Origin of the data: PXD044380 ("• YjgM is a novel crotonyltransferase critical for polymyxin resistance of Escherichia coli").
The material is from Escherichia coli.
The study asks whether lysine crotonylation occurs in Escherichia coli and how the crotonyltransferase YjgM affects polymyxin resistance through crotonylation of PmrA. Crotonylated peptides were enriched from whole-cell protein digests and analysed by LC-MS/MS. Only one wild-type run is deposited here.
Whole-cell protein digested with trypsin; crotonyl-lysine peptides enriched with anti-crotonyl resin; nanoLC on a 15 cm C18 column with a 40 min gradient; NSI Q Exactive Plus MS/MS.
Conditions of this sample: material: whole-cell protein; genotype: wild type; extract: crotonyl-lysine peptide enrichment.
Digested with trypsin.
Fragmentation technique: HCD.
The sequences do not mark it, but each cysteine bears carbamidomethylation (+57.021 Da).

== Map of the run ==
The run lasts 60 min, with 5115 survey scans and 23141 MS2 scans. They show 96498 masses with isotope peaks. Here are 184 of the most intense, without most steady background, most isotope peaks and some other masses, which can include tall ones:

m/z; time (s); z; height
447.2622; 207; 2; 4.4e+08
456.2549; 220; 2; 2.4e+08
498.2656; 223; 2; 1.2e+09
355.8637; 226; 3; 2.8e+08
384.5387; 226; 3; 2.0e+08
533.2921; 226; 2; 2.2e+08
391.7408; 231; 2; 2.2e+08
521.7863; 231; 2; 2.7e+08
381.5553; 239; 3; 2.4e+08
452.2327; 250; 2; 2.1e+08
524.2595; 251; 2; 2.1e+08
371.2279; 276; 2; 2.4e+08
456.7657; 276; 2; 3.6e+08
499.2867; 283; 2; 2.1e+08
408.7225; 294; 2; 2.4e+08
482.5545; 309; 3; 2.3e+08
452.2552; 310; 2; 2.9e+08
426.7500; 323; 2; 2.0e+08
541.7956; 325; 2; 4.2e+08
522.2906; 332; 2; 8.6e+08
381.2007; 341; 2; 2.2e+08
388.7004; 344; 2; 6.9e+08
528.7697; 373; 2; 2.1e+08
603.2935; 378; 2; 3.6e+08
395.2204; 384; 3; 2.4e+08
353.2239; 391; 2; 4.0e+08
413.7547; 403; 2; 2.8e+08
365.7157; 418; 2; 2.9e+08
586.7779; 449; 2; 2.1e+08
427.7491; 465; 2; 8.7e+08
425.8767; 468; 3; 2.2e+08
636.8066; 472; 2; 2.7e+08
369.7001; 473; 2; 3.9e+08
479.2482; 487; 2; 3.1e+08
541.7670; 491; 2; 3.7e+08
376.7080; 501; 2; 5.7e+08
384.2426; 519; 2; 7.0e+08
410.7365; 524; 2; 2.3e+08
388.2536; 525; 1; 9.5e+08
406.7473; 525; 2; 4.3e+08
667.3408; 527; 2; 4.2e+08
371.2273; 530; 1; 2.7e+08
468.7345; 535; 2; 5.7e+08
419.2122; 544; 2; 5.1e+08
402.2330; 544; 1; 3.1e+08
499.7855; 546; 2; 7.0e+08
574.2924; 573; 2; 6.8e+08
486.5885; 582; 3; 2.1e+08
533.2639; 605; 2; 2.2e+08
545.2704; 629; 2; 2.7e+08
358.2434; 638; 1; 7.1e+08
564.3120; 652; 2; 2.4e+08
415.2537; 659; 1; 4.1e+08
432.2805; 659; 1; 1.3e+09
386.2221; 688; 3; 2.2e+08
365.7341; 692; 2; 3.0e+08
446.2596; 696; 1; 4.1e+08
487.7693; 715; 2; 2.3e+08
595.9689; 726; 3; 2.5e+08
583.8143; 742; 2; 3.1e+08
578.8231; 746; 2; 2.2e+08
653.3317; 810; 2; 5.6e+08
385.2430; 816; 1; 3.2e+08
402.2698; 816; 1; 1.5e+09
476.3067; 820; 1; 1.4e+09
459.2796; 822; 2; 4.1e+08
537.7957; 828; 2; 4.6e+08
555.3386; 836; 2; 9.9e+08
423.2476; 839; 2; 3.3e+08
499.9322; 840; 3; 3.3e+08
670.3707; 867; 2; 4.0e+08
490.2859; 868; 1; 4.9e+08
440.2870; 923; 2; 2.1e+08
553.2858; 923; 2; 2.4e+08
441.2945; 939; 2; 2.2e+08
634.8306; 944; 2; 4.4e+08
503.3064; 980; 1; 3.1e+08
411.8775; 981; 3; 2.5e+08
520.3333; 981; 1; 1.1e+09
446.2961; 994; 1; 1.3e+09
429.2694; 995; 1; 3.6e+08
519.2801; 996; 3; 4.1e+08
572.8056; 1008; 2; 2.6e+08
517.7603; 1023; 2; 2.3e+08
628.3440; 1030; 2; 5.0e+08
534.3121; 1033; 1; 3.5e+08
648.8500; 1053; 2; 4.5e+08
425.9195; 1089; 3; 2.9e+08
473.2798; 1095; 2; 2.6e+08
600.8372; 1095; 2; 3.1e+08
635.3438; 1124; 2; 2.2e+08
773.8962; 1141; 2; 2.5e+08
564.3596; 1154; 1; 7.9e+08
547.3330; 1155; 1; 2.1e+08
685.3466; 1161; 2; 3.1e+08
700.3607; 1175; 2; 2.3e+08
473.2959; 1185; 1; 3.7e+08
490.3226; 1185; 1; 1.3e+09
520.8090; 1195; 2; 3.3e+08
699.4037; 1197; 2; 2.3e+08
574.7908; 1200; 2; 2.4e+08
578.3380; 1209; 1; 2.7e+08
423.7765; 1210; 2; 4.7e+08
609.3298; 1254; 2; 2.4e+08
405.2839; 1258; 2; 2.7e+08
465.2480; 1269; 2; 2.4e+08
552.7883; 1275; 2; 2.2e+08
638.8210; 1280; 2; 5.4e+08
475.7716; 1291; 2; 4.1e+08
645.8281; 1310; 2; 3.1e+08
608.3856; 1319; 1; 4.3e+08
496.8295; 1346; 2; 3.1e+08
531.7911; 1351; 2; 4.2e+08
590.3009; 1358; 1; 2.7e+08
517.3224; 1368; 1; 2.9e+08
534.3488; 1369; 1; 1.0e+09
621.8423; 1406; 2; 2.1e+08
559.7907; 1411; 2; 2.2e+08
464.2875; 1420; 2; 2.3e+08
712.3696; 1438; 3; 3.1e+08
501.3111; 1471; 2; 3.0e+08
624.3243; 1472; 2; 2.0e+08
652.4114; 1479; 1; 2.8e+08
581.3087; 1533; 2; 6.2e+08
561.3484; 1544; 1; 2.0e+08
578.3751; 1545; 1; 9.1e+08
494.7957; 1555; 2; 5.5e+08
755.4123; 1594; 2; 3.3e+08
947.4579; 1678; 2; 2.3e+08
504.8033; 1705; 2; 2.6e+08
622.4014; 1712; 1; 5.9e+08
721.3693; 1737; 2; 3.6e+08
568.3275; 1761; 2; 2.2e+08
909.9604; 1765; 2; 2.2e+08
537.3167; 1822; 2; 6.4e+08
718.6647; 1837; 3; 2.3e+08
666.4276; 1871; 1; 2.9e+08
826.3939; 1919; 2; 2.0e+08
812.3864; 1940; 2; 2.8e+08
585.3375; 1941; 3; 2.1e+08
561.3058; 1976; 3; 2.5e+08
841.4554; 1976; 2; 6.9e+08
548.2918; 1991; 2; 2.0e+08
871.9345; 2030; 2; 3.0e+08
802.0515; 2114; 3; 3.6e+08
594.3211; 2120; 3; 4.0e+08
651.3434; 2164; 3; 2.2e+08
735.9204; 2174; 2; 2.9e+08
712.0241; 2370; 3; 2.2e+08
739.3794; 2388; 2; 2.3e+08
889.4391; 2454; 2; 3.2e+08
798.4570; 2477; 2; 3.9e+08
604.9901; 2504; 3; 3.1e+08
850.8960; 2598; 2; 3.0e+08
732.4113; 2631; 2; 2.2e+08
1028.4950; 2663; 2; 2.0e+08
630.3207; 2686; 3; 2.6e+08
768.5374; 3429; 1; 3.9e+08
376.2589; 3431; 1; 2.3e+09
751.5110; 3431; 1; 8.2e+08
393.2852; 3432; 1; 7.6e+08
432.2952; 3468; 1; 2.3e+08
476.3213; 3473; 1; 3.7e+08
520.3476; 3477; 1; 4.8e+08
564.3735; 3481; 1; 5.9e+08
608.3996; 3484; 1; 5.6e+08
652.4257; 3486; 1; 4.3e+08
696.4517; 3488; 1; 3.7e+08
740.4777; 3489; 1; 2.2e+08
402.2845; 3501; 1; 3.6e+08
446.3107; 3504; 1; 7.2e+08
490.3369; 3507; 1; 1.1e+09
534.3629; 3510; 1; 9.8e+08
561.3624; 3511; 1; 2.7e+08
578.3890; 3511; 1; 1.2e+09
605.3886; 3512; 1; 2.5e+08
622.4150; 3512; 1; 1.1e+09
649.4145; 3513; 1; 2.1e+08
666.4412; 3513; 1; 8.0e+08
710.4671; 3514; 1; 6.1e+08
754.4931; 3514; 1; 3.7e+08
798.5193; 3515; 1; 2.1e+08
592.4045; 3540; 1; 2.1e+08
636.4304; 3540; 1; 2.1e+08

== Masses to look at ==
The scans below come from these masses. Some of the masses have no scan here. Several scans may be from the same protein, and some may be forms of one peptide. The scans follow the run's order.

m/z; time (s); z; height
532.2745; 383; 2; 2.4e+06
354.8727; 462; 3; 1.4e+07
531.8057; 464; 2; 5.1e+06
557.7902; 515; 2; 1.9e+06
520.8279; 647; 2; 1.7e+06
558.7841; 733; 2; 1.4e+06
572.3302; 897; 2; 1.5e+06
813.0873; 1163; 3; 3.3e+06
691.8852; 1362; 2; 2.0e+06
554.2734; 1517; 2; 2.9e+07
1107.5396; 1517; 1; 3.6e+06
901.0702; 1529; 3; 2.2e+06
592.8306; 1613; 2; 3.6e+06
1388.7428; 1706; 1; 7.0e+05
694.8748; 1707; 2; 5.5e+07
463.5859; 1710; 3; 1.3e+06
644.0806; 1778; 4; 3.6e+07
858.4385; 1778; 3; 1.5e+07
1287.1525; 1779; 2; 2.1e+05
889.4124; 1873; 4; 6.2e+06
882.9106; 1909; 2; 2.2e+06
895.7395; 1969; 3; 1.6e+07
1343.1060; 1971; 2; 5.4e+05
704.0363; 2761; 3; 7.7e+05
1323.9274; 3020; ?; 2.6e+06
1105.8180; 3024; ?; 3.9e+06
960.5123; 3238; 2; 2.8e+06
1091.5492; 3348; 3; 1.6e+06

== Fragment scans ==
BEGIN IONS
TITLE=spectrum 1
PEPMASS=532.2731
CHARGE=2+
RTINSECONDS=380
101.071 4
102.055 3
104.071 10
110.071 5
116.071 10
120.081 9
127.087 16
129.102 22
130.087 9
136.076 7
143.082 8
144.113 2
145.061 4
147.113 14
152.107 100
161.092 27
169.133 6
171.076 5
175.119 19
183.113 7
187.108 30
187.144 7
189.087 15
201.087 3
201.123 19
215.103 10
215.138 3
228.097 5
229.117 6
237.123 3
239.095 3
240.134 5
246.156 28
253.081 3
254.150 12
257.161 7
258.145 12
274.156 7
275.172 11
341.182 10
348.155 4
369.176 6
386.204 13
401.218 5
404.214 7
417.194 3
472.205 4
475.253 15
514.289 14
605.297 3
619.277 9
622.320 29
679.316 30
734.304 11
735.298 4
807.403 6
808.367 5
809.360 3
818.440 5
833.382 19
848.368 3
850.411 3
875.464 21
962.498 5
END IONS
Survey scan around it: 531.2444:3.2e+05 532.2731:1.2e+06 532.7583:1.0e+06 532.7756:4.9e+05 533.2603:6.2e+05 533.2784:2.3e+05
Candidate sequences:
1) TSGK(+68.03)FAEQK (prob. 99%)
From: Bifunctional glutathionylspermidine synthetase/amidase (gss, P0AES0)
Ions assigned: {"y1": 147.11, "y2": 275.17, "y3": 404.21, "y4": 475.25, "y5": 622.32, "y6": 818.44, "y7": 875.46, "y8": 962.50, "b2": 189.09, "y1-H2O": 129.10, "y1-NH3": 130.09, "y2-H2O": 257.16, "y2-NH3": 258.15, "y3-H2O": 386.20, "y5-NH3": 605.30, "b2-H2O": 171.08, "b3-H2O": 228.10, "a2": 161.09, "SGK(+68.03) internal": 341.18, "FAE internal": 348.16, "GK(+68.03)F internal": 401.22, "imm Q": 101.07, "imm E": 102.06, "imm F": 120.08}

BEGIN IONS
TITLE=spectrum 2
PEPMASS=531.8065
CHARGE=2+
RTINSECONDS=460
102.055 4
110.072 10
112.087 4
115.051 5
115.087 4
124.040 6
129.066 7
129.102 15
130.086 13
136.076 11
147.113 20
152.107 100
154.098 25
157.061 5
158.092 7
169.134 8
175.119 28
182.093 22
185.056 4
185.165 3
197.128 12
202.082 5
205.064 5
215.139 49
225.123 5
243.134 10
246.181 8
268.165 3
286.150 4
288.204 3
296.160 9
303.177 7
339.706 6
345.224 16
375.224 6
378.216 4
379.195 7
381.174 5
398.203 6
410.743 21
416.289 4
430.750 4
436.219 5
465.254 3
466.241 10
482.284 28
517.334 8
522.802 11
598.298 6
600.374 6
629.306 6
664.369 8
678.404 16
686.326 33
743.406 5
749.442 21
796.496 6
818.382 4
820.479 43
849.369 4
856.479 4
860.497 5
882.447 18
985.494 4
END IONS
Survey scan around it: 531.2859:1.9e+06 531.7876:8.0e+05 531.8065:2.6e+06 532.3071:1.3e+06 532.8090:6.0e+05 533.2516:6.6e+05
Candidate sequences:
1) EIAAK(+68.03)HGIR (prob. 99%)
From: Ferric uptake regulation protein (fur, P0A9B1)
Ions assigned: {"y1": 175.12, "y2": 288.20, "y3": 345.22, "y4": 482.28, "y5": 678.40, "y5 2+": 339.71, "y6": 749.44, "y6 2+": 375.22, "y7": 820.48, "y7 2+": 410.74, "b2": 243.13, "y1-NH3": 158.09, "y4-NH3": 465.25, "b2-H2O": 225.12, "b3-H2O": 296.16, "a1": 102.06, "a2": 215.14, "prec-H2O 2+": 522.80, "imm H": 110.07, "imm R-NH3": 112.09}

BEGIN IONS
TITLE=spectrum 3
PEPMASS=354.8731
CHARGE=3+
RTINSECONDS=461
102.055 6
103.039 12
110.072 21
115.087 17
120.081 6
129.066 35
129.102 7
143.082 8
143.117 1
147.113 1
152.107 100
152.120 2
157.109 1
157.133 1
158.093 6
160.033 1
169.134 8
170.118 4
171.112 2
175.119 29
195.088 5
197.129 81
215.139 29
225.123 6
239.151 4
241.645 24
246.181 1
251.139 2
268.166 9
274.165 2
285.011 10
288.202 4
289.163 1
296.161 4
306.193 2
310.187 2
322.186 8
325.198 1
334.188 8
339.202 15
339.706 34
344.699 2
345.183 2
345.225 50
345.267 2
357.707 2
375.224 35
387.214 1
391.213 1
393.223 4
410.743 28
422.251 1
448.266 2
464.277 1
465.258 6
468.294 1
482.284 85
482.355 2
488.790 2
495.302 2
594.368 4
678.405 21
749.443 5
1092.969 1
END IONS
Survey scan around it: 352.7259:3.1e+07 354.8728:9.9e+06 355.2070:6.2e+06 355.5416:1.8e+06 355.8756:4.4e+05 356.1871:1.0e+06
Same neutral mass as scan 2, in a different charge state and at about the same time. Recurring here: that scan's y2, y3, y4, y5, y5 2+, y6, y6 2+ and y7 2+.
Candidate sequences:
1) EIAAK(+68.03)HGIR (prob. 99%)
From: Ferric uptake regulation protein (fur, P0A9B1)
Ions assigned: {"y1": 175.12, "y2": 288.20, "y3": 345.23, "y4": 482.28, "y4 2+": 241.65, "y5": 678.41, "y5 2+": 339.71, "y6": 749.44, "y6 2+": 375.22, "y7 2+": 410.74, "y7 3+": 274.17, "y1-H2O": 157.11, "y1-NH3": 158.09, "y4-NH3": 465.26, "b2-H2O": 225.12, "b3-H2O": 296.16, "a1": 102.06, "a2": 215.14, "AA-CO internal": 115.09, "AA internal": 143.08, "GI-CO internal": 143.12, "GI internal": 171.11, "HG internal": 195.09, "AK(+68.03) internal": 268.17, "K(+68.03)H-CO internal": 306.19, "K(+68.03)H internal": 334.19, "AAK(+68.03) internal": 339.20, "imm H": 110.07}

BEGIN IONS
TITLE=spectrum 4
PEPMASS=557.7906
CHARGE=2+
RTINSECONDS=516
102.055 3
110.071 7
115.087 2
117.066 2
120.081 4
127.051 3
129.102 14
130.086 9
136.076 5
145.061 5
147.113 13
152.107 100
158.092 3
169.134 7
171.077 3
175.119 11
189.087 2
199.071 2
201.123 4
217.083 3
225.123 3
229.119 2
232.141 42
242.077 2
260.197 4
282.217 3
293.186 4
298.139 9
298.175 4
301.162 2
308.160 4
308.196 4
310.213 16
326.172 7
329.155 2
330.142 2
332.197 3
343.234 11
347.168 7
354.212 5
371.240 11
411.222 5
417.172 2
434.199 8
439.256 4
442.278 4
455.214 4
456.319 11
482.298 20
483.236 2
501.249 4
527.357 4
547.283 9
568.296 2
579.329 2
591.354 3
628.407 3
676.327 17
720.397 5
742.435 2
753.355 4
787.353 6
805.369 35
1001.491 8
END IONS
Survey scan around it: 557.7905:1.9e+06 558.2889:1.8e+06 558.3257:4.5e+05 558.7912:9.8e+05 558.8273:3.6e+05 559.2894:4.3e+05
Candidate sequences:
1) (+42.01)-TDNNTALK(+68.03)K (prob. 90%)
From: Ferric uptake regulation protein (fur, P0A9B1)
Ions assigned: {"y1": 147.11, "y2": 343.23, "y3": 456.32, "y4": 527.36, "y5": 628.41, "y1-H2O": 129.10, "y1-NH3": 130.09}

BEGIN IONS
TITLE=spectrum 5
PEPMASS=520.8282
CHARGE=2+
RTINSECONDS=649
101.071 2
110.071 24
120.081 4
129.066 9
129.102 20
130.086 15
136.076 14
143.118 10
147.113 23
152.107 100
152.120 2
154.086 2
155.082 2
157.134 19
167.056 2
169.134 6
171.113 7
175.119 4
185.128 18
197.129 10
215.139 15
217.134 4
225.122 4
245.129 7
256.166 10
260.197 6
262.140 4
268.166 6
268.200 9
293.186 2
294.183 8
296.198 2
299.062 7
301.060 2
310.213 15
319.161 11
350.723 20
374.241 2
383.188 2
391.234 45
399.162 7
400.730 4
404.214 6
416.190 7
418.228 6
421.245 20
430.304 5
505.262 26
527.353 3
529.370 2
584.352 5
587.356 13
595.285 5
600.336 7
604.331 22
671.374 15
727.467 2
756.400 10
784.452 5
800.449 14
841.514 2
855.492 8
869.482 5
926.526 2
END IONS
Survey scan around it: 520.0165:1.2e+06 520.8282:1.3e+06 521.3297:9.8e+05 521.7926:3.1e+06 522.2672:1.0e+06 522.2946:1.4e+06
Candidate sequences: not identified

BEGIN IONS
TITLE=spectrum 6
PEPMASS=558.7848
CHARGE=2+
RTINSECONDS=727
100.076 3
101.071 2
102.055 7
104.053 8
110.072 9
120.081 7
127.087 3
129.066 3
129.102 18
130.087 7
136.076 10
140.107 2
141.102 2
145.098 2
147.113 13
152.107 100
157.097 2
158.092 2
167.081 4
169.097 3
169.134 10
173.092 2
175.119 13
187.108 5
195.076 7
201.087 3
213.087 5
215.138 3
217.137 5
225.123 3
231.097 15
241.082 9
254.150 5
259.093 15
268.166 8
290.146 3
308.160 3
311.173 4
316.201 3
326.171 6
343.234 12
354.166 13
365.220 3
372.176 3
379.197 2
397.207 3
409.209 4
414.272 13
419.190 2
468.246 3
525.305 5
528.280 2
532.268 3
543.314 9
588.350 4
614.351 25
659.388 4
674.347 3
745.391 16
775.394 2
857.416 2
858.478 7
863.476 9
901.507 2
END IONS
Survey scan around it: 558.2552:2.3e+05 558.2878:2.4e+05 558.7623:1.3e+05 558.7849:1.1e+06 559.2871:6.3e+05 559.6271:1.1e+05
Candidate sequences:
1) EELMAEAK(+68.03)K (prob. 99%)
From: Hydrogenase-2 operon protein HybA (hybA, P0AAJ9)
Ions assigned: {"y1": 147.11, "y2": 343.23, "y3": 414.27, "y4": 543.31, "y5": 614.35, "y6": 745.39, "y7": 858.48, "b2": 259.09, "b3": 372.18, "y1-H2O": 129.10, "y1-NH3": 130.09, "y4-H2O": 525.31, "b2-H2O": 241.08, "b3-H2O": 354.17, "a1": 102.06, "a2": 231.10, "EAK(+68.03)-H2O internal": 379.20, "EAK(+68.03) internal": 397.21, "AEAK(+68.03) internal": 468.25, "imm M": 104.05}

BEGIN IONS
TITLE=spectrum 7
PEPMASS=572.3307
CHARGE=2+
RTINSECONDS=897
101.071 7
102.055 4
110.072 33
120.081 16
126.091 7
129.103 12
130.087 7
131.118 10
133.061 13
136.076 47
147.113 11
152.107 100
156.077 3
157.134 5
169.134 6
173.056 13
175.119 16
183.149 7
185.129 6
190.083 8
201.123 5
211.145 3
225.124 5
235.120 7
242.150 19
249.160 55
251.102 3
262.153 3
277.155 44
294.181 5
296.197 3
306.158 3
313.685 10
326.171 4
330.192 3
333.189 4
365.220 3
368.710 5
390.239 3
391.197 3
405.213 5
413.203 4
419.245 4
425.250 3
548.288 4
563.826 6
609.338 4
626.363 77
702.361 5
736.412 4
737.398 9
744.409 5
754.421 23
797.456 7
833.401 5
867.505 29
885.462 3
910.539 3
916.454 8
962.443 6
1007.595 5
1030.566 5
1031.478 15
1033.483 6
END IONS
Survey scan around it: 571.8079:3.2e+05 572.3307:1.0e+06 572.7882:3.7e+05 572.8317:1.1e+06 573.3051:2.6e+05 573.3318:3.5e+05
Candidate sequences:
1) LYIQPK(+68.03)ASR (prob. 99%)
From: UPF0235 protein YggU (yggU, Q8XCU6)
Ions assigned: {"y1": 175.12, "y2": 262.15, "y3": 333.19, "y5": 626.36, "y5 2+": 313.69, "y6": 754.42, "y7": 867.51, "y8": 1030.57, "b2": 277.16, "b3": 390.24, "y5-NH3": 609.34, "y6-H2O": 736.41, "y6-NH3": 737.40, "y6-H2O 2+": 368.71, "y7-H2O 2+": 425.25, "a2": 249.16, "IQ internal": 242.15, "PK(+68.03) internal": 294.18, "PK(+68.03)A internal": 365.22, "YIQ internal": 405.21, "imm Q": 101.07, "imm Y": 136.08}

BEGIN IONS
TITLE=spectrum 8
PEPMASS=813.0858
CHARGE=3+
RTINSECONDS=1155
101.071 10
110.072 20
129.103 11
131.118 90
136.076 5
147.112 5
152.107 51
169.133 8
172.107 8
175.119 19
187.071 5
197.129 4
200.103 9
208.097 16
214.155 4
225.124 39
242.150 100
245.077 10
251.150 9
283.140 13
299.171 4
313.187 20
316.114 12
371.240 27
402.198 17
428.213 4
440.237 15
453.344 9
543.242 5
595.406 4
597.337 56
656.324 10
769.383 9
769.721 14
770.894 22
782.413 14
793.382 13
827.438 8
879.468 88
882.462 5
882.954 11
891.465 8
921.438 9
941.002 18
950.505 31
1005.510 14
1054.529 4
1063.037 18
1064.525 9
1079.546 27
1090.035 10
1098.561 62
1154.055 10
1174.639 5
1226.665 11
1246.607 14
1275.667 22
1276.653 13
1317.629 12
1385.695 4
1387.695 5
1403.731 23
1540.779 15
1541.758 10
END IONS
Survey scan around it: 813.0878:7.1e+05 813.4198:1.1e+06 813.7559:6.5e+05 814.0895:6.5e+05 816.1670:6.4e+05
Candidate sequences:
1) LQADEVQLHQK(+68.03)EAPGQPEPVR (prob. 99%)
From: LPS-assembly protein LptD (lptD, Q8XA13)
Ions assigned: {"y1": 175.12, "y3": 371.24, "y5": 597.34, "y5 2+": 299.17, "y7": 782.41, "y8": 879.47, "y8 2+": 440.24, "y9": 950.51, "y10": 1079.55, "y11": 1275.67, "y12": 1403.73, "y13": 1540.78, "y13 2+": 770.89, "y14 2+": 827.44, "y15 2+": 891.47, "y16 2+": 941.00, "y18 2+": 1063.04, "y19 2+": 1098.56, "b2": 242.15, "b3": 313.19, "b4": 428.21, "b6": 656.32, "y15-H2O 2+": 882.46, "y15-NH3 2+": 882.95, "y18-NH3 2+": 1054.53, "y19-NH3 2+": 1090.04, "b2-NH3": 225.12, "b13-NH3": 1541.76, "a2": 214.16, "PV-CO internal": 169.13, "QA-CO internal": 172.11, "AD internal": 187.07, "PV internal": 197.13, "QA internal": 200.10, "DE internal": 245.08, "LH internal": 251.15, "PGQ internal": 283.14, "ADE internal": 316.11, "imm Q": 101.07, "imm H": 110.07}

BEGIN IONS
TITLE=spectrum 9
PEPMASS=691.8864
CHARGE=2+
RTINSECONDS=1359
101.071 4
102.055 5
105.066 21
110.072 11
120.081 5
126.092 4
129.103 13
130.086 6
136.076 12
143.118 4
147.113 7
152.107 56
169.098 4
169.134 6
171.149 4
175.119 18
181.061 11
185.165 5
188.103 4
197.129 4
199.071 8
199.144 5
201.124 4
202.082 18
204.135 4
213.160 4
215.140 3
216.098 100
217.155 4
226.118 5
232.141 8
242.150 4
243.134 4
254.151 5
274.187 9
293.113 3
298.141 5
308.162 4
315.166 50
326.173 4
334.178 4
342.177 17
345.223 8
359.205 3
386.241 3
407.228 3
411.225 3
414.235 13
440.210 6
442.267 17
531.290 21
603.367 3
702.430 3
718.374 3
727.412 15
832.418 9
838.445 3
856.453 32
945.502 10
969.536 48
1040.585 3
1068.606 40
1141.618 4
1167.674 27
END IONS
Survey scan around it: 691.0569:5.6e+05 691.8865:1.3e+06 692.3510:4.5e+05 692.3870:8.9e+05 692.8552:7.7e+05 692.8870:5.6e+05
Candidate sequences:
1) SQVVIEK(+68.03)GELGR (prob. 99%)
From: UPF0235 protein YggU (yggU, Q8XCU6)
Ions assigned: {"y1": 175.12, "y2": 232.14, "y3": 345.22, "y5": 531.29, "y6": 727.41, "y7": 856.45, "y8": 969.54, "y9": 1068.61, "y10": 1167.67, "b2": 216.10, "b3": 315.17, "b4": 414.24, "y7-H2O": 838.45, "b2-NH3": 199.07, "b3-NH3": 298.14, "a2": 188.10, "a4": 386.24, "VV-CO internal": 171.15, "VI-CO internal": 185.17, "VV internal": 199.14, "VI internal": 213.16, "IE-CO internal": 215.14, "IE internal": 243.13, "K(+68.03)G internal": 254.15, "EK(+68.03)-H2O internal": 308.16, "EK(+68.03) internal": 326.17, "imm Q": 101.07, "imm E": 102.06}

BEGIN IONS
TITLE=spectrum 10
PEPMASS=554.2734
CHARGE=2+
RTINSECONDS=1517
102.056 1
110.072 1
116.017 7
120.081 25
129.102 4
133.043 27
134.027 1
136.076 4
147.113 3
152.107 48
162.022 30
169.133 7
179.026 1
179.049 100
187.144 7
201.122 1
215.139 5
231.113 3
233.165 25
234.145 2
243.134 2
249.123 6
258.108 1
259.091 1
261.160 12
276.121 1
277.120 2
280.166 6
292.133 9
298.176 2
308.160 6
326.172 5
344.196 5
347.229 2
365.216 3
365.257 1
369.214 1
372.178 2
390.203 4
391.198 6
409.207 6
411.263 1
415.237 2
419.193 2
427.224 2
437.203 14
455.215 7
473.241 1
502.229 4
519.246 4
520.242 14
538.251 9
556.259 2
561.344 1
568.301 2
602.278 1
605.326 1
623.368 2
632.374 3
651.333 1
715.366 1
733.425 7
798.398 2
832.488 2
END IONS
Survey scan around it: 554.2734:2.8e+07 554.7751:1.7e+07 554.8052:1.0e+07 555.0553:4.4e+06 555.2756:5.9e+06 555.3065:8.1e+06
Candidate sequences:
1) FIEEK(+68.03)TIC (prob. 90%)
From: Phosphoenolpyruvate-protein phosphotransferase (ptsI, P08839)
Ions assigned: {"y1": 179.05, "y2": 292.13, "b2": 261.16, "b3": 390.20, "b4": 519.25, "b5": 715.37, "b6-H2O": 798.40, "a2": 233.17, "IEE internal": 372.18, "K(+68.03)TI internal": 411.26, "EEK(+68.03)-H2O internal": 437.20, "EEK(+68.03) internal": 455.22, "EEK(+68.03)T internal": 556.26, "IEEK(+68.03) internal": 568.30, "imm E": 102.06, "imm F": 120.08, "imm C(cam)": 133.04}

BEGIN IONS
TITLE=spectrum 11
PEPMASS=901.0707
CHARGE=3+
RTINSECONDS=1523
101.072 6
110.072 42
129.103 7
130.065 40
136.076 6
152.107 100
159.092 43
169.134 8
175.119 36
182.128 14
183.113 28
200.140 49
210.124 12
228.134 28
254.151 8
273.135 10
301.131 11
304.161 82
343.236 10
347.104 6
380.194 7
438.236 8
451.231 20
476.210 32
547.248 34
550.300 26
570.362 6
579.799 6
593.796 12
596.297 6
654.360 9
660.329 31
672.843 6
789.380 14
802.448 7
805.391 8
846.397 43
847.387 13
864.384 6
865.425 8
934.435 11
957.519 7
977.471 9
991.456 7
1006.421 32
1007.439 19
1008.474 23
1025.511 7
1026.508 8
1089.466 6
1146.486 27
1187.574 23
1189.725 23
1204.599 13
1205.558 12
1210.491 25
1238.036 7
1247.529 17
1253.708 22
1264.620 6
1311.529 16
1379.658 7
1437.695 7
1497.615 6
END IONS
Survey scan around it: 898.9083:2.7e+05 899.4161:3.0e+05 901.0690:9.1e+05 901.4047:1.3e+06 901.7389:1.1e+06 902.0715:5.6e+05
Candidate sequences:
1) QVIDASHAEGK(+68.03)WTGM(+15.99)CGELAGDER (prob. 99%)
From: Phosphoenolpyruvate-protein phosphotransferase (ptsI, P08839)
Ions assigned: {"y1": 175.12, "y2": 304.16, "y4": 476.21, "y5": 547.25, "y6": 660.33, "y7": 789.38, "y8": 846.40, "y9": 1006.42, "y11": 1210.49, "y12": 1311.53, "y13": 1497.62, "b2": 228.13, "b10": 1008.47, "b11": 1204.60, "y10-CH4SO": 1089.47, "y11-CH4SO": 1146.49, "y12-CH4SO": 1247.53, "b2-H2O": 210.12, "b4-H2O": 438.24, "b8-NH3": 805.39, "b9-NH3": 934.44, "b10-NH3": 991.46, "b11-NH3": 1187.57, "b11-H2O 2+": 593.80, "a1": 101.07, "a2": 200.14, "GK(+68.03) internal": 254.15, "CGE internal": 347.10, "imm H": 110.07, "imm W": 159.09}

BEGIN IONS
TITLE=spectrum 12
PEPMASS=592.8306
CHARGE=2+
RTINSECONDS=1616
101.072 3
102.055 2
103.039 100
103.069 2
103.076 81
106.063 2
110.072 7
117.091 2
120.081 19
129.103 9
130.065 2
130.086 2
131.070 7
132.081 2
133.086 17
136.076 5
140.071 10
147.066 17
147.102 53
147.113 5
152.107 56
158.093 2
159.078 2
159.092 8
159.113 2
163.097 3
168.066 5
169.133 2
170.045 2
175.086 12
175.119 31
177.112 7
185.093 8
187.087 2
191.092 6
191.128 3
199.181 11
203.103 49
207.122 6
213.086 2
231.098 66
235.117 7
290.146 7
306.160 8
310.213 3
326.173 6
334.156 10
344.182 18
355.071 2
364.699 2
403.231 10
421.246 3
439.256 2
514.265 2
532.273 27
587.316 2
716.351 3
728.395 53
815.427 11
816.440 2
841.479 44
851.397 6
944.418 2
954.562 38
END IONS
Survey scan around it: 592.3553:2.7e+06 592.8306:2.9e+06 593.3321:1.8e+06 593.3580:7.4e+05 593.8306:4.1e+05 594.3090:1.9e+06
Candidate sequences:
1) TELLK(+68.03)ELDR (prob. 99%)
From: Cell division protein ZapD (zapD, Q8X988)
Ions assigned: {"y1": 175.12, "y2": 290.15, "y3": 403.23, "y4": 532.27, "y5": 728.40, "y5 2+": 364.70, "y6": 841.48, "y6 2+": 421.25, "y7": 954.56, "b2": 231.10, "b3": 344.18, "y1-NH3": 158.09, "y4-H2O": 514.27, "b2-H2O": 213.09, "b3-H2O": 326.17, "b4-H2O": 439.26, "a2": 203.10, "LK(+68.03) internal": 310.21, "imm E": 102.06}

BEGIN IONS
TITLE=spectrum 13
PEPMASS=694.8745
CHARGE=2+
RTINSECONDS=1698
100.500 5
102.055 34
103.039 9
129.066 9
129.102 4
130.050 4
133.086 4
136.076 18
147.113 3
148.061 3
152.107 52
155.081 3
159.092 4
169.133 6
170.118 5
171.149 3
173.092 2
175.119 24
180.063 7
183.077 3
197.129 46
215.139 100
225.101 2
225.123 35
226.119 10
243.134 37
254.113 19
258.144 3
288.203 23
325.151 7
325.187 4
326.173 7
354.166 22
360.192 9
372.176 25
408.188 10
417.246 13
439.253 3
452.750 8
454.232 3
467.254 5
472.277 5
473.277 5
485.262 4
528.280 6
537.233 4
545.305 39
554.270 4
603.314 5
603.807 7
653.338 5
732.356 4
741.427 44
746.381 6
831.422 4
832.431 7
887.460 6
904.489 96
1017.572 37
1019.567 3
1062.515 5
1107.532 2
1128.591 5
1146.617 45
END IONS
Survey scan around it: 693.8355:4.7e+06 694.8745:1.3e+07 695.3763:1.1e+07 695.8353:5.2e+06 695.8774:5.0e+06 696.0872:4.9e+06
Candidate sequences:
1) EIEIYK(+68.03)QELR (prob. 99%)
From: Phosphoenolpyruvate-protein phosphotransferase (ptsI, P08839)
Ions assigned: {"y1": 175.12, "y2": 288.20, "y3": 417.25, "y4": 545.31, "y5": 741.43, "y6": 904.49, "y6 2+": 452.75, "y7": 1017.57, "y8": 1146.62, "b2": 243.13, "b3": 372.18, "b4": 485.26, "y4-NH3": 528.28, "y6-NH3": 887.46, "b2-H2O": 225.12, "b3-H2O": 354.17, "b4-H2O": 467.25, "a1": 102.06, "a2": 215.14, "K(+68.03)Q internal": 325.19, "YK(+68.03) internal": 360.19, "K(+68.03)QE internal": 454.23, "IYK(+68.03) internal": 473.28, "imm Y": 136.08}

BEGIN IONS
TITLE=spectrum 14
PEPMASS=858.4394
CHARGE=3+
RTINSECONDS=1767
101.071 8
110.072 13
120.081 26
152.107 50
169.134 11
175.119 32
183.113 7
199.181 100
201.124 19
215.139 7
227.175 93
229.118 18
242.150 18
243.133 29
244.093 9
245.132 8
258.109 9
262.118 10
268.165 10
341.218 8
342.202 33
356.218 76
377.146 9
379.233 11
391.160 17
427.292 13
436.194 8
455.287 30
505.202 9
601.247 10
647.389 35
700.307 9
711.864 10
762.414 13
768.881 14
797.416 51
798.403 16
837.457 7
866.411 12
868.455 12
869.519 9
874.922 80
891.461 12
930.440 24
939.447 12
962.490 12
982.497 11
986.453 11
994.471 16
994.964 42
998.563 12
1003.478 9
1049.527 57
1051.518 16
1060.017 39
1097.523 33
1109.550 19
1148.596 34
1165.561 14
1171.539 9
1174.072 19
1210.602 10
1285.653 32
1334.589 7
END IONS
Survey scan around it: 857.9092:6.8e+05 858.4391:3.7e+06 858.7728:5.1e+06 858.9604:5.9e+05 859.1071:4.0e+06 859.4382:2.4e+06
Candidate sequences:
1) ILEVLQEPDNHHVSAEDLYK(+68.03)R (prob. 99%)
From: Ferric uptake regulation protein (fur, P0A9B1)
Ions assigned: {"y1": 175.12, "y4": 647.39, "y5": 762.41, "y6": 891.46, "y7": 962.49, "y8": 1049.53, "y9": 1148.60, "y10": 1285.65, "y11 2+": 711.86, "y12 2+": 768.88, "y14 2+": 874.92, "y15 2+": 939.45, "y16 2+": 1003.48, "y17 2+": 1060.02, "y18 2+": 1109.55, "y19 2+": 1174.07, "b2": 227.18, "b3": 356.22, "b4": 455.29, "y14-NH3 2+": 866.41, "y15-H2O 2+": 930.44, "y16-H2O 2+": 994.47, "y16-NH3 2+": 994.96, "y19-NH3 2+": 1165.56, "a2": 199.18, "a4": 427.29, "EV-CO internal": 201.12, "LE-CO internal": 215.14, "EV internal": 229.12, "LQ internal": 242.15, "LE internal": 243.13, "QE internal": 258.11, "VLQ internal": 341.22, "LEV internal": 342.20, "PDNHH internal": 601.25, "imm Q": 101.07, "imm H": 110.07}

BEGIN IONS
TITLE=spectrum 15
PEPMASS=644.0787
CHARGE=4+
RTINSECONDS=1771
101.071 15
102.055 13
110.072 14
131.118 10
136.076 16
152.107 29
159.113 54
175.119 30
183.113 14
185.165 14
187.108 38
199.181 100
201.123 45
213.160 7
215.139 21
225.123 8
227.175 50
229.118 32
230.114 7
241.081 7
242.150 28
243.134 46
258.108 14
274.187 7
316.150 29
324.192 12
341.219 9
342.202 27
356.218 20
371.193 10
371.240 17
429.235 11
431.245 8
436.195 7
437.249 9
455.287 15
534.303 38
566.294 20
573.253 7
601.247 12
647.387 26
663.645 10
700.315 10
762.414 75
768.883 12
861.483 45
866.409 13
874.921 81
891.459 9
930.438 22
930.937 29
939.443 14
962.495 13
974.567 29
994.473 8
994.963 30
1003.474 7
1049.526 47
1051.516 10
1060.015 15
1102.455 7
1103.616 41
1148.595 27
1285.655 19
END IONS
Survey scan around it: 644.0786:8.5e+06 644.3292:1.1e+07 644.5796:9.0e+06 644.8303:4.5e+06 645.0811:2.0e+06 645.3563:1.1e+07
Same neutral mass as scan 14, in a different charge state and at about the same time. The peaks in common include that scan's y8, y9, y10, y12 2+, y14 2+, y15 2+, y16 2+ and y17 2+.
Candidate sequences:
1) ILEVLQEPDNHHVSAEDLYK(+68.03)R (prob. 99%)
From: Ferric uptake regulation protein (fur, P0A9B1)
Ions assigned: {"y1": 175.12, "y2": 371.24, "y3": 534.30, "y4": 647.39, "y5": 762.41, "y6": 891.46, "y7": 962.50, "y8": 1049.53, "y9": 1148.60, "y10": 1285.66, "y12 2+": 768.88, "y14 2+": 874.92, "y15 2+": 939.44, "y16 2+": 1003.47, "y17 2+": 1060.02, "b2": 227.18, "b3": 356.22, "b4": 455.29, "y14-NH3 2+": 866.41, "y15-H2O 2+": 930.44, "y15-NH3 2+": 930.94, "y16-H2O 2+": 994.47, "y16-NH3 2+": 994.96, "a2": 199.18, "VS-CO internal": 159.11, "VL-CO internal": 185.17, "VS internal": 187.11, "EV-CO internal": 201.12, "VL internal": 213.16, "LE-CO internal": 215.14, "LE-H2O internal": 225.12, "EV internal": 229.12, "QE-CO internal": 230.11, "LQ internal": 242.15, "LE internal": 243.13, "QE internal": 258.11, "LEV-H2O internal": 324.19, "VLQ internal": 341.22, "LEV internal": 342.20, "LQE internal": 371.19, "PDNHH internal": 601.25, "PDNHHV internal": 700.32, "imm Q": 101.07, "imm E": 102.06, "imm H": 110.07, "imm Y": 136.08}

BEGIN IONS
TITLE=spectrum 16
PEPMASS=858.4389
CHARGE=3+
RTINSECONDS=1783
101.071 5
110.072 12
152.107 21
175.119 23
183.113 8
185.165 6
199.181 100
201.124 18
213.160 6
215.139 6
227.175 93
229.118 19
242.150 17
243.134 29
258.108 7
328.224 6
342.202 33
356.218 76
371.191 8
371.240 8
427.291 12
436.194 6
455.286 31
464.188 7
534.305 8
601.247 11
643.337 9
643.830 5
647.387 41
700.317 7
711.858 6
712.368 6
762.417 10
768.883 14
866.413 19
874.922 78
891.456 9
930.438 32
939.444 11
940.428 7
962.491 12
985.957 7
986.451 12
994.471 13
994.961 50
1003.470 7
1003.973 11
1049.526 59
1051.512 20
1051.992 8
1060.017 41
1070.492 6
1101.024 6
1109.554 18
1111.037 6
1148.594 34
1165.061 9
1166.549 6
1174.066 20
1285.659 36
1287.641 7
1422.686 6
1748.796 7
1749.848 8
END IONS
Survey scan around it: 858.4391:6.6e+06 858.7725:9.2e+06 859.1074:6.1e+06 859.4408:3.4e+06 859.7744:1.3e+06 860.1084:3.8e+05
The same precursor as scan 14 and at about the same time. Recurring here: that scan's y11 2+, y12 2+, y14 2+, y15 2+, y16 2+, y17 2+, y18 2+ and y19 2+.
Candidate sequences:
1) ILEVLQEPDNHHVSAEDLYK(+68.03)R (prob. 99%)
From: Ferric uptake regulation protein (fur, P0A9B1)
Ions assigned: {"y1": 175.12, "y2": 371.24, "y3": 534.31, "y4": 647.39, "y5": 762.42, "y6": 891.46, "y7": 962.49, "y8": 1049.53, "y9": 1148.59, "y10": 1285.66, "y10 2+": 643.34, "y11 2+": 711.86, "y12 2+": 768.88, "y14 2+": 874.92, "y15 2+": 939.44, "y16 2+": 1003.47, "y17 2+": 1060.02, "y18 2+": 1109.55, "y19 2+": 1174.07, "b2": 227.18, "b3": 356.22, "b4": 455.29, "y14-NH3 2+": 866.41, "y15-H2O 2+": 930.44, "y16-H2O 2+": 994.47, "y16-NH3 2+": 994.96, "y18-NH3 2+": 1101.02, "y19-H2O 2+": 1165.06, "a2": 199.18, "a3": 328.22, "a4": 427.29, "VL-CO internal": 185.17, "EV-CO internal": 201.12, "VL internal": 213.16, "LE-CO internal": 215.14, "EV internal": 229.12, "LQ internal": 242.15, "LE internal": 243.13, "QE internal": 258.11, "LEV internal": 342.20, "LQE internal": 371.19, "PDNH internal": 464.19, "PDNHH internal": 601.25, "PDNHHV internal": 700.32, "imm Q": 101.07, "imm H": 110.07, "y16 2+ 13C": 1003.97}

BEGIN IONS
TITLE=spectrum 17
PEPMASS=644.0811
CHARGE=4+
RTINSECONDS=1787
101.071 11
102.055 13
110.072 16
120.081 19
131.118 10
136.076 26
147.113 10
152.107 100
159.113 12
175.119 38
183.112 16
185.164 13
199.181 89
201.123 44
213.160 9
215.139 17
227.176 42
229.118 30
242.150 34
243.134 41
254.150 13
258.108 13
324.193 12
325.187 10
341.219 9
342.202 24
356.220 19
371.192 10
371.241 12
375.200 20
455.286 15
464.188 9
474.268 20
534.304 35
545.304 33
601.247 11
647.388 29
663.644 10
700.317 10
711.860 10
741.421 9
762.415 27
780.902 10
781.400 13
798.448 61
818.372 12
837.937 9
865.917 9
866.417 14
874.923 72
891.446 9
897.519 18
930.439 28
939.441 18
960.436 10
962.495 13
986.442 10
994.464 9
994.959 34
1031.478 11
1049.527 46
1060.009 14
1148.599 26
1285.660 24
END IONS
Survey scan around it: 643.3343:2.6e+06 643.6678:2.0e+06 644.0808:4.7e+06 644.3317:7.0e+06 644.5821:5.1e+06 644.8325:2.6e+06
The same neutral mass as scan 16, in a different charge state and at about the same time. Recurring here: scan 16's y7, y8, y9, y10, y11 2+, y14 2+, y15 2+ and y17 2+.
Candidate sequences:
1) ILEVLQEPDNHHVSAEDLYK(+68.03)R (prob. 99%)
From: Ferric uptake regulation protein (fur, P0A9B1)
Ions assigned: {"y1": 175.12, "y2": 371.24, "y3": 534.30, "y4": 647.39, "y5": 762.42, "y7": 962.50, "y8": 1049.53, "y9": 1148.60, "y10": 1285.66, "y11 2+": 711.86, "y14 2+": 874.92, "y15 2+": 939.44, "y17 2+": 1060.01, "b2": 227.18, "b3": 356.22, "b4": 455.29, "y14-H2O 2+": 865.92, "y15-H2O 2+": 930.44, "y16-H2O 2+": 994.46, "y16-NH3 2+": 994.96, "a2": 199.18, "VL-CO internal": 185.16, "EV-CO internal": 201.12, "VL internal": 213.16, "LE-CO internal": 215.14, "EV internal": 229.12, "LQ internal": 242.15, "LE internal": 243.13, "QE internal": 258.11, "LEV-H2O internal": 324.19, "VLQ internal": 341.22, "LEV internal": 342.20, "LQE internal": 371.19, "PDNH internal": 464.19, "PDNHH internal": 601.25, "PDNHHV internal": 700.32, "imm Q": 101.07, "imm E": 102.06, "imm H": 110.07, "imm Y": 136.08, "y14-H2O 2+ 13C": 866.42}

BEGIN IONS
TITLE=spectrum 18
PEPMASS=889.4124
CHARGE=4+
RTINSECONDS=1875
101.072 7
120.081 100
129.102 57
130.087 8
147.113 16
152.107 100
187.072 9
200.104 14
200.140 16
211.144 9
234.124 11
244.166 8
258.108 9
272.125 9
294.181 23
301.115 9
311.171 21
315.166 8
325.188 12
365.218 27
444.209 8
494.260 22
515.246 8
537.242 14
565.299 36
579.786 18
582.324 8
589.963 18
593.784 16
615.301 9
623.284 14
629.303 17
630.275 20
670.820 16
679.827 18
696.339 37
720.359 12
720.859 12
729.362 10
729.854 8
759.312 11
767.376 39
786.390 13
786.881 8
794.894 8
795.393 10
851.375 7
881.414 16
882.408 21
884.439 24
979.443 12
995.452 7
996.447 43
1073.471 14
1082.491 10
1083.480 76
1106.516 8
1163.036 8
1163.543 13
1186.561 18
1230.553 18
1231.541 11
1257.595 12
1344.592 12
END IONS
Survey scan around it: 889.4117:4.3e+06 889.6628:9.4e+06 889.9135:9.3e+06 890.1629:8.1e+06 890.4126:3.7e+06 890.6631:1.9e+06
Candidate sequences: no peptide assigned

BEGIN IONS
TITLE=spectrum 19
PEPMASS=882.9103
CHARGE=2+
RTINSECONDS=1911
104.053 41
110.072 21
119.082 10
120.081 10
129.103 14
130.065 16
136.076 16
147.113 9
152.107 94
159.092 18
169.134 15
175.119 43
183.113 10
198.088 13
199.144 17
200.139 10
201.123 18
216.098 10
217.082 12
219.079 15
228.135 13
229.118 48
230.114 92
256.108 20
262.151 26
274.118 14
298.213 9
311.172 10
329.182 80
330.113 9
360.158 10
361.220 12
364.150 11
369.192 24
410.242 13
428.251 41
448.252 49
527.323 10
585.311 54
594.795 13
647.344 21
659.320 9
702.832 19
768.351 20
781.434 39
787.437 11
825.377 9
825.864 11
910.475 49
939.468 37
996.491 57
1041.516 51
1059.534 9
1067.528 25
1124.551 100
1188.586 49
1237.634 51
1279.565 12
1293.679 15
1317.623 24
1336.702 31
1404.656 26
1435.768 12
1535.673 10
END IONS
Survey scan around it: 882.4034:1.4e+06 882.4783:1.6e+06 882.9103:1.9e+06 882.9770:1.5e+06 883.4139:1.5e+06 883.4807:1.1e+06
Candidate sequences:
1) WSIVGAYYYDTNANK (prob. 55%)
From: LPS-assembly protein LptD (lptD, Q8XA13), if the peptide is right
Ions assigned: {"y1": 147.11, "y7": 825.38, "y11": 1279.57, "b2": 274.12, "y1-H2O": 129.10, "b2-H2O": 256.11, "b3-H2O": 369.19, "imm Y": 136.08, "imm W": 159.09}
Apparently also in the isolation window: TQVVVLGAGPAGYSAAFR, 2+, precursor 882.48. Ions: y1 175.12, b2 230.11, b3 329.18, b4 428.25, y9 939.47, y10 996.49, y11 1067.53, y12 1124.55, y13 1237.63, y14 1336.70, y15 1435.77

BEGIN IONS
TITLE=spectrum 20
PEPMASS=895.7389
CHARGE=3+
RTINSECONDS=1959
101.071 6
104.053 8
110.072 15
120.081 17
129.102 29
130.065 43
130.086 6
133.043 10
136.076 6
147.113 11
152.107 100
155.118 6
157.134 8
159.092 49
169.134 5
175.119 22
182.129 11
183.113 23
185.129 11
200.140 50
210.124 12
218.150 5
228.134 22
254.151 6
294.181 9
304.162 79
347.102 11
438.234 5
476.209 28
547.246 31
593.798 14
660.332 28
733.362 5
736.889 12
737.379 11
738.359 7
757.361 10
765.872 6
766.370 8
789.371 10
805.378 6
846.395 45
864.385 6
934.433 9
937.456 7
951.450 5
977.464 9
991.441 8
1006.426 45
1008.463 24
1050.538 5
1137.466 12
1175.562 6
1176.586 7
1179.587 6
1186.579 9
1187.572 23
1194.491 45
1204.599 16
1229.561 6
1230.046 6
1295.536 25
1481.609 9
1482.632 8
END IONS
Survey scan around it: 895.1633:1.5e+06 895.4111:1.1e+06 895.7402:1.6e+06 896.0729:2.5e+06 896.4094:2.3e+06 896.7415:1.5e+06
Against scan 11, this peptide measures about 16.00 Da lighter. Shared peaks include scan 11's y1, y2, y4, y5, y6, y7, y8 and y9. Moved by the same mass: that scan's y11 to 1194.49, y12 to 1295.54, y13 to 1481.61.
Candidate sequences:
1) QVIDASHAEGK(+68.03)WTGMCGELAGDER (prob. 99%)
From: Phosphoenolpyruvate-protein phosphotransferase (ptsI, P08839)
Ions assigned: {"y1": 175.12, "y2": 304.16, "y4": 476.21, "y5": 547.25, "y6": 660.33, "y7": 789.37, "y8": 846.40, "y9": 1006.43, "y10": 1137.47, "y11": 1194.49, "y12": 1295.54, "y13": 1481.61, "b2": 228.13, "b9": 951.45, "b10": 1008.46, "b11": 1204.60, "b2-H2O": 210.12, "b4-H2O": 438.23, "b7-H2O": 733.36, "b8-NH3": 805.38, "b9-NH3": 934.43, "b10-NH3": 991.44, "b11-H2O": 1186.58, "b11-NH3": 1187.57, "b11-H2O 2+": 593.80, "b14-H2O 2+": 765.87, "b14-NH3 2+": 766.37, "a1": 101.07, "a2": 200.14, "LA-CO internal": 157.13, "LA internal": 185.13, "GK(+68.03) internal": 254.15, "CGE internal": 347.10, "imm M": 104.05, "imm H": 110.07, "imm C(cam)": 133.04, "imm W": 159.09}

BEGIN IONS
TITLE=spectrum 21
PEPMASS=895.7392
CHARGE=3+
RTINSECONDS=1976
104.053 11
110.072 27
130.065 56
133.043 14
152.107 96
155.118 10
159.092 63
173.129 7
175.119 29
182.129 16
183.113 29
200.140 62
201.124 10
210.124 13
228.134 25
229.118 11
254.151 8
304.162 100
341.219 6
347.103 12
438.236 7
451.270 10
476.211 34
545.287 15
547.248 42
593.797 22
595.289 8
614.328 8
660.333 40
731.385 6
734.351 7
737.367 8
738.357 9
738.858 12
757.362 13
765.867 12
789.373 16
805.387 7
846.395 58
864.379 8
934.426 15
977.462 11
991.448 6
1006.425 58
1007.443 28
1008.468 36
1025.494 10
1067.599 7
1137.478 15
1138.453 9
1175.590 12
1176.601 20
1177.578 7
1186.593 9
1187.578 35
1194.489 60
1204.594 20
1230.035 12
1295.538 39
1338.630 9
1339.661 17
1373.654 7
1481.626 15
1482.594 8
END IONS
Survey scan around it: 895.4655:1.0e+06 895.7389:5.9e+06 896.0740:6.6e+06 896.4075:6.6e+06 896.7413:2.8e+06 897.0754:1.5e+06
Same precursor as scan 20 and at about the same time. Recurring here: scan 20's y6, y7, y8, y9, y10, y11, y12 and y13.
Candidate sequences:
1) QVIDASHAEGK(+68.03)WTGMCGELAGDER (prob. 99%)
From: Phosphoenolpyruvate-protein phosphotransferase (ptsI, P08839)
Ions assigned: {"y1": 175.12, "y2": 304.16, "y4": 476.21, "y5": 547.25, "y6": 660.33, "y7": 789.37, "y8": 846.40, "y9": 1006.43, "y10": 1137.48, "y11": 1194.49, "y12": 1295.54, "y13": 1481.63, "b2": 228.13, "b3": 341.22, "b10": 1008.47, "b11": 1204.59, "b2-H2O": 210.12, "b4-H2O": 438.24, "b7-NH3": 734.35, "b8-NH3": 805.39, "b9-NH3": 934.43, "b10-NH3": 991.45, "b11-H2O": 1186.59, "b11-NH3": 1187.58, "b11-H2O 2+": 593.80, "b12-NH3": 1373.65, "b13-H2O 2+": 737.37, "b14-H2O 2+": 765.87, "a2": 200.14, "a11": 1176.60, "ID internal": 229.12, "GK(+68.03) internal": 254.15, "CGE internal": 347.10, "imm M": 104.05, "imm H": 110.07, "imm C(cam)": 133.04, "imm W": 159.09}
Apparently also in the isolation window: TVLHYMDVVSVPLCR, 2+, precursor 894.96. Ions: b2 201.12, b4 451.27, y4 545.29, b5 614.33, y6 731.39, y10 1175.59

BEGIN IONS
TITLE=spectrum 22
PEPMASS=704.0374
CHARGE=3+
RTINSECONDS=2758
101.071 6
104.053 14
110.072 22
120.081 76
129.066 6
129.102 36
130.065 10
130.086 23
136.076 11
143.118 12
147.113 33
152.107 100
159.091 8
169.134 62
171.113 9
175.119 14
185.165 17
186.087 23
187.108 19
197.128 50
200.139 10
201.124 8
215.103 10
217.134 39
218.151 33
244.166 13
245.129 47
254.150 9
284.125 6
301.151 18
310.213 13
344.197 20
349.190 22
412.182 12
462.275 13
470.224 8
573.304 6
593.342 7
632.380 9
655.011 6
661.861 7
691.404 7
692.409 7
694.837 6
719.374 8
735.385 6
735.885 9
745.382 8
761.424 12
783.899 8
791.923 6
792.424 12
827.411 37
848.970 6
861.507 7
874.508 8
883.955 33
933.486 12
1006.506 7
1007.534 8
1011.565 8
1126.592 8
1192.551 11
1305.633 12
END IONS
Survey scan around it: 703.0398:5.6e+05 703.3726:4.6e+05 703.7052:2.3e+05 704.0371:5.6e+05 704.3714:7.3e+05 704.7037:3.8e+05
Candidate sequences:
1) FPVISEDK(+68.03)DHIEGILMAK (prob. 99%)
From: Magnesium and cobalt efflux protein CorC (corC, P0AE80)
Ions assigned: {"y1": 147.11, "y2": 218.15, "y3": 349.19, "y4": 462.28, "y6": 632.38, "y7": 761.42, "y8": 874.51, "y9": 1011.57, "y10": 1126.59, "y11 2+": 661.86, "y12 2+": 719.37, "y13 2+": 783.90, "y14 2+": 827.41, "y15 2+": 883.96, "y16 2+": 933.49, "y17 3+": 655.01, "b2": 245.13, "b3": 344.20, "y1-H2O": 129.10, "y1-NH3": 130.09, "y2-H2O": 200.14, "y2-NH3": 201.12, "a2": 217.13, "GI-CO internal": 143.12, "PV-CO internal": 169.13, "GI internal": 171.11, "PV internal": 197.13, "PVI internal": 310.21, "imm M": 104.05, "imm H": 110.07, "imm F": 120.08}

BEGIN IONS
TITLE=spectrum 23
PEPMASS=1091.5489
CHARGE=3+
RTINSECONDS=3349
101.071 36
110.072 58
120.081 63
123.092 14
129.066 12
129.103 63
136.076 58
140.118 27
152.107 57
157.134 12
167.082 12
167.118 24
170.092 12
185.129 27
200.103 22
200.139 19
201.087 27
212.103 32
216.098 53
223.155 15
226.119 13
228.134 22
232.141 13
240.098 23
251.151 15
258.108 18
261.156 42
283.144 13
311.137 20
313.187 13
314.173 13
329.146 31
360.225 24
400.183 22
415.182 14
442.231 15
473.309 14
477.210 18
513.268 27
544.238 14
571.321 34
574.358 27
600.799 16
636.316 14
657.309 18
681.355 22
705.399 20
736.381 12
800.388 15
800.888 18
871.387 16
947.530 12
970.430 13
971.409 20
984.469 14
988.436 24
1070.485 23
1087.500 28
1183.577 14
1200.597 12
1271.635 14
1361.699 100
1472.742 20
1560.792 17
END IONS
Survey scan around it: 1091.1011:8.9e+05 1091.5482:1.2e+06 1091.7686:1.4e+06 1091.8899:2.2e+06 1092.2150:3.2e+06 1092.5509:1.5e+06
Candidate sequences:
1) NTNFEDAK(+68.03)VLAEQALAQPTTDELMTLVNK (prob. 99%)
From: Phosphoenolpyruvate-protein phosphotransferase (ptsI, P08839)
Ions assigned: {"y2": 261.16, "y3": 360.23, "y4": 473.31, "y5": 574.36, "y6": 705.40, "y8": 947.53, "y12": 1361.70, "y12 2+": 681.36, "y14": 1560.79, "b2": 216.10, "b4": 477.21, "b8": 988.44, "b9": 1087.50, "b10": 1200.60, "b10 2+": 600.80, "b11": 1271.64, "b11 2+": 636.32, "b14 2+": 800.39, "y1-H2O": 129.10, "y13-NH3": 1472.74, "y13-H2O 2+": 736.38, "b8-H2O": 970.43, "b8-NH3": 971.41, "b9-NH3": 1070.49, "b10-NH3": 1183.58, "LA-CO internal": 157.13, "LA internal": 185.13, "QA internal": 200.10, "AE internal": 201.09, "QP internal": 226.12, "EQ-H2O internal": 240.10, "EQ internal": 258.11, "AEQ-H2O internal": 311.14, "QAL internal": 313.19, "LAE internal": 314.17, "AEQ internal": 329.15, "AEQA internal": 400.18, "PTTD internal": 415.18, "LAEQ internal": 442.23, "PTTDEL internal": 657.31, "imm Q": 101.07, "imm F": 120.08, "b14 2+ 13C": 800.89}

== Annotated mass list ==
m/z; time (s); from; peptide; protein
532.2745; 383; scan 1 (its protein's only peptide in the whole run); TSGK(+68.03)FAEQK; gss (rests on one peptide)
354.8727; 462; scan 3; EIAAK(+68.03)HGIR; fur
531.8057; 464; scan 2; EIAAK(+68.03)HGIR; fur
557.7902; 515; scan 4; (+42.01)-TDNNTALK(+68.03)K; fur
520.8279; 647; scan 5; unknown; -
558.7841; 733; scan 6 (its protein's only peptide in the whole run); EELMAEAK(+68.03)K; hybA (rests on one peptide)
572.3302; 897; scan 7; LYIQPK(+68.03)ASR; yggU
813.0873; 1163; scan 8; LQADEVQLHQK(+68.03)EAPGQPEPVR; lptD
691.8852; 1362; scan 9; SQVVIEK(+68.03)GELGR; yggU
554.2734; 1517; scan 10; FIEEK(+68.03)TIC; ptsI
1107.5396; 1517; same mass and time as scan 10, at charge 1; FIEEK(+68.03)TIC; ptsI
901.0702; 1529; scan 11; QVIDASHAEGK(+68.03)WTGM(+15.99)CGELAGDER; ptsI
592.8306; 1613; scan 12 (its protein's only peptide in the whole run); TELLK(+68.03)ELDR; zapD (rests on one peptide)
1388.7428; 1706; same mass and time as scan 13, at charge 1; EIEIYK(+68.03)QELR; ptsI
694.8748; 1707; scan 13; EIEIYK(+68.03)QELR; ptsI
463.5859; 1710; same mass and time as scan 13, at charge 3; EIEIYK(+68.03)QELR; ptsI
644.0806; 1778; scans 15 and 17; ILEVLQEPDNHHVSAEDLYK(+68.03)R; fur
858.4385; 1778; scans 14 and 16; ILEVLQEPDNHHVSAEDLYK(+68.03)R; fur
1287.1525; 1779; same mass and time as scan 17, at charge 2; ILEVLQEPDNHHVSAEDLYK(+68.03)R; fur
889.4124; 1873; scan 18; unknown; -
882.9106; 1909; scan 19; WSIVGAYYYDTNANK (uncertain); lptD, if the peptide is right
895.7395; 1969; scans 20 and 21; QVIDASHAEGK(+68.03)WTGMCGELAGDER; ptsI
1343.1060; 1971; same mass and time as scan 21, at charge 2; QVIDASHAEGK(+68.03)WTGMCGELAGDER; ptsI
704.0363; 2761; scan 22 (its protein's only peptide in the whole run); FPVISEDK(+68.03)DHIEGILMAK; corC (rests on one peptide)
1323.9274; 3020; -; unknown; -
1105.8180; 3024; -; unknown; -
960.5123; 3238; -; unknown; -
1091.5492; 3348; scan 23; NTNFEDAK(+68.03)VLAEQALAQPTTDELMTLVNK; ptsI

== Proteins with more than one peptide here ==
- Scans 2, 3, 4, 14, 15, 16 and 17: 3 peptides of Ferric uptake regulation protein (fur, P0A9B1). These scans cover residues 2-10, 22-42 and 113-121 of its 148 residues.
- Scans 7 and 9: 2 peptides of UPF0235 protein YggU (yggU, Q8XCU6). These scans cover residues 15-23 and 64-75 of its 96 residues.
- Scans 10, 11, 13, 20, 21 and 23: 4 peptides of Phosphoenolpyruvate-protein phosphotransferase (ptsI, P08839). These scans cover residues 405-414, 487-510 and 539-575 of its 575 residues.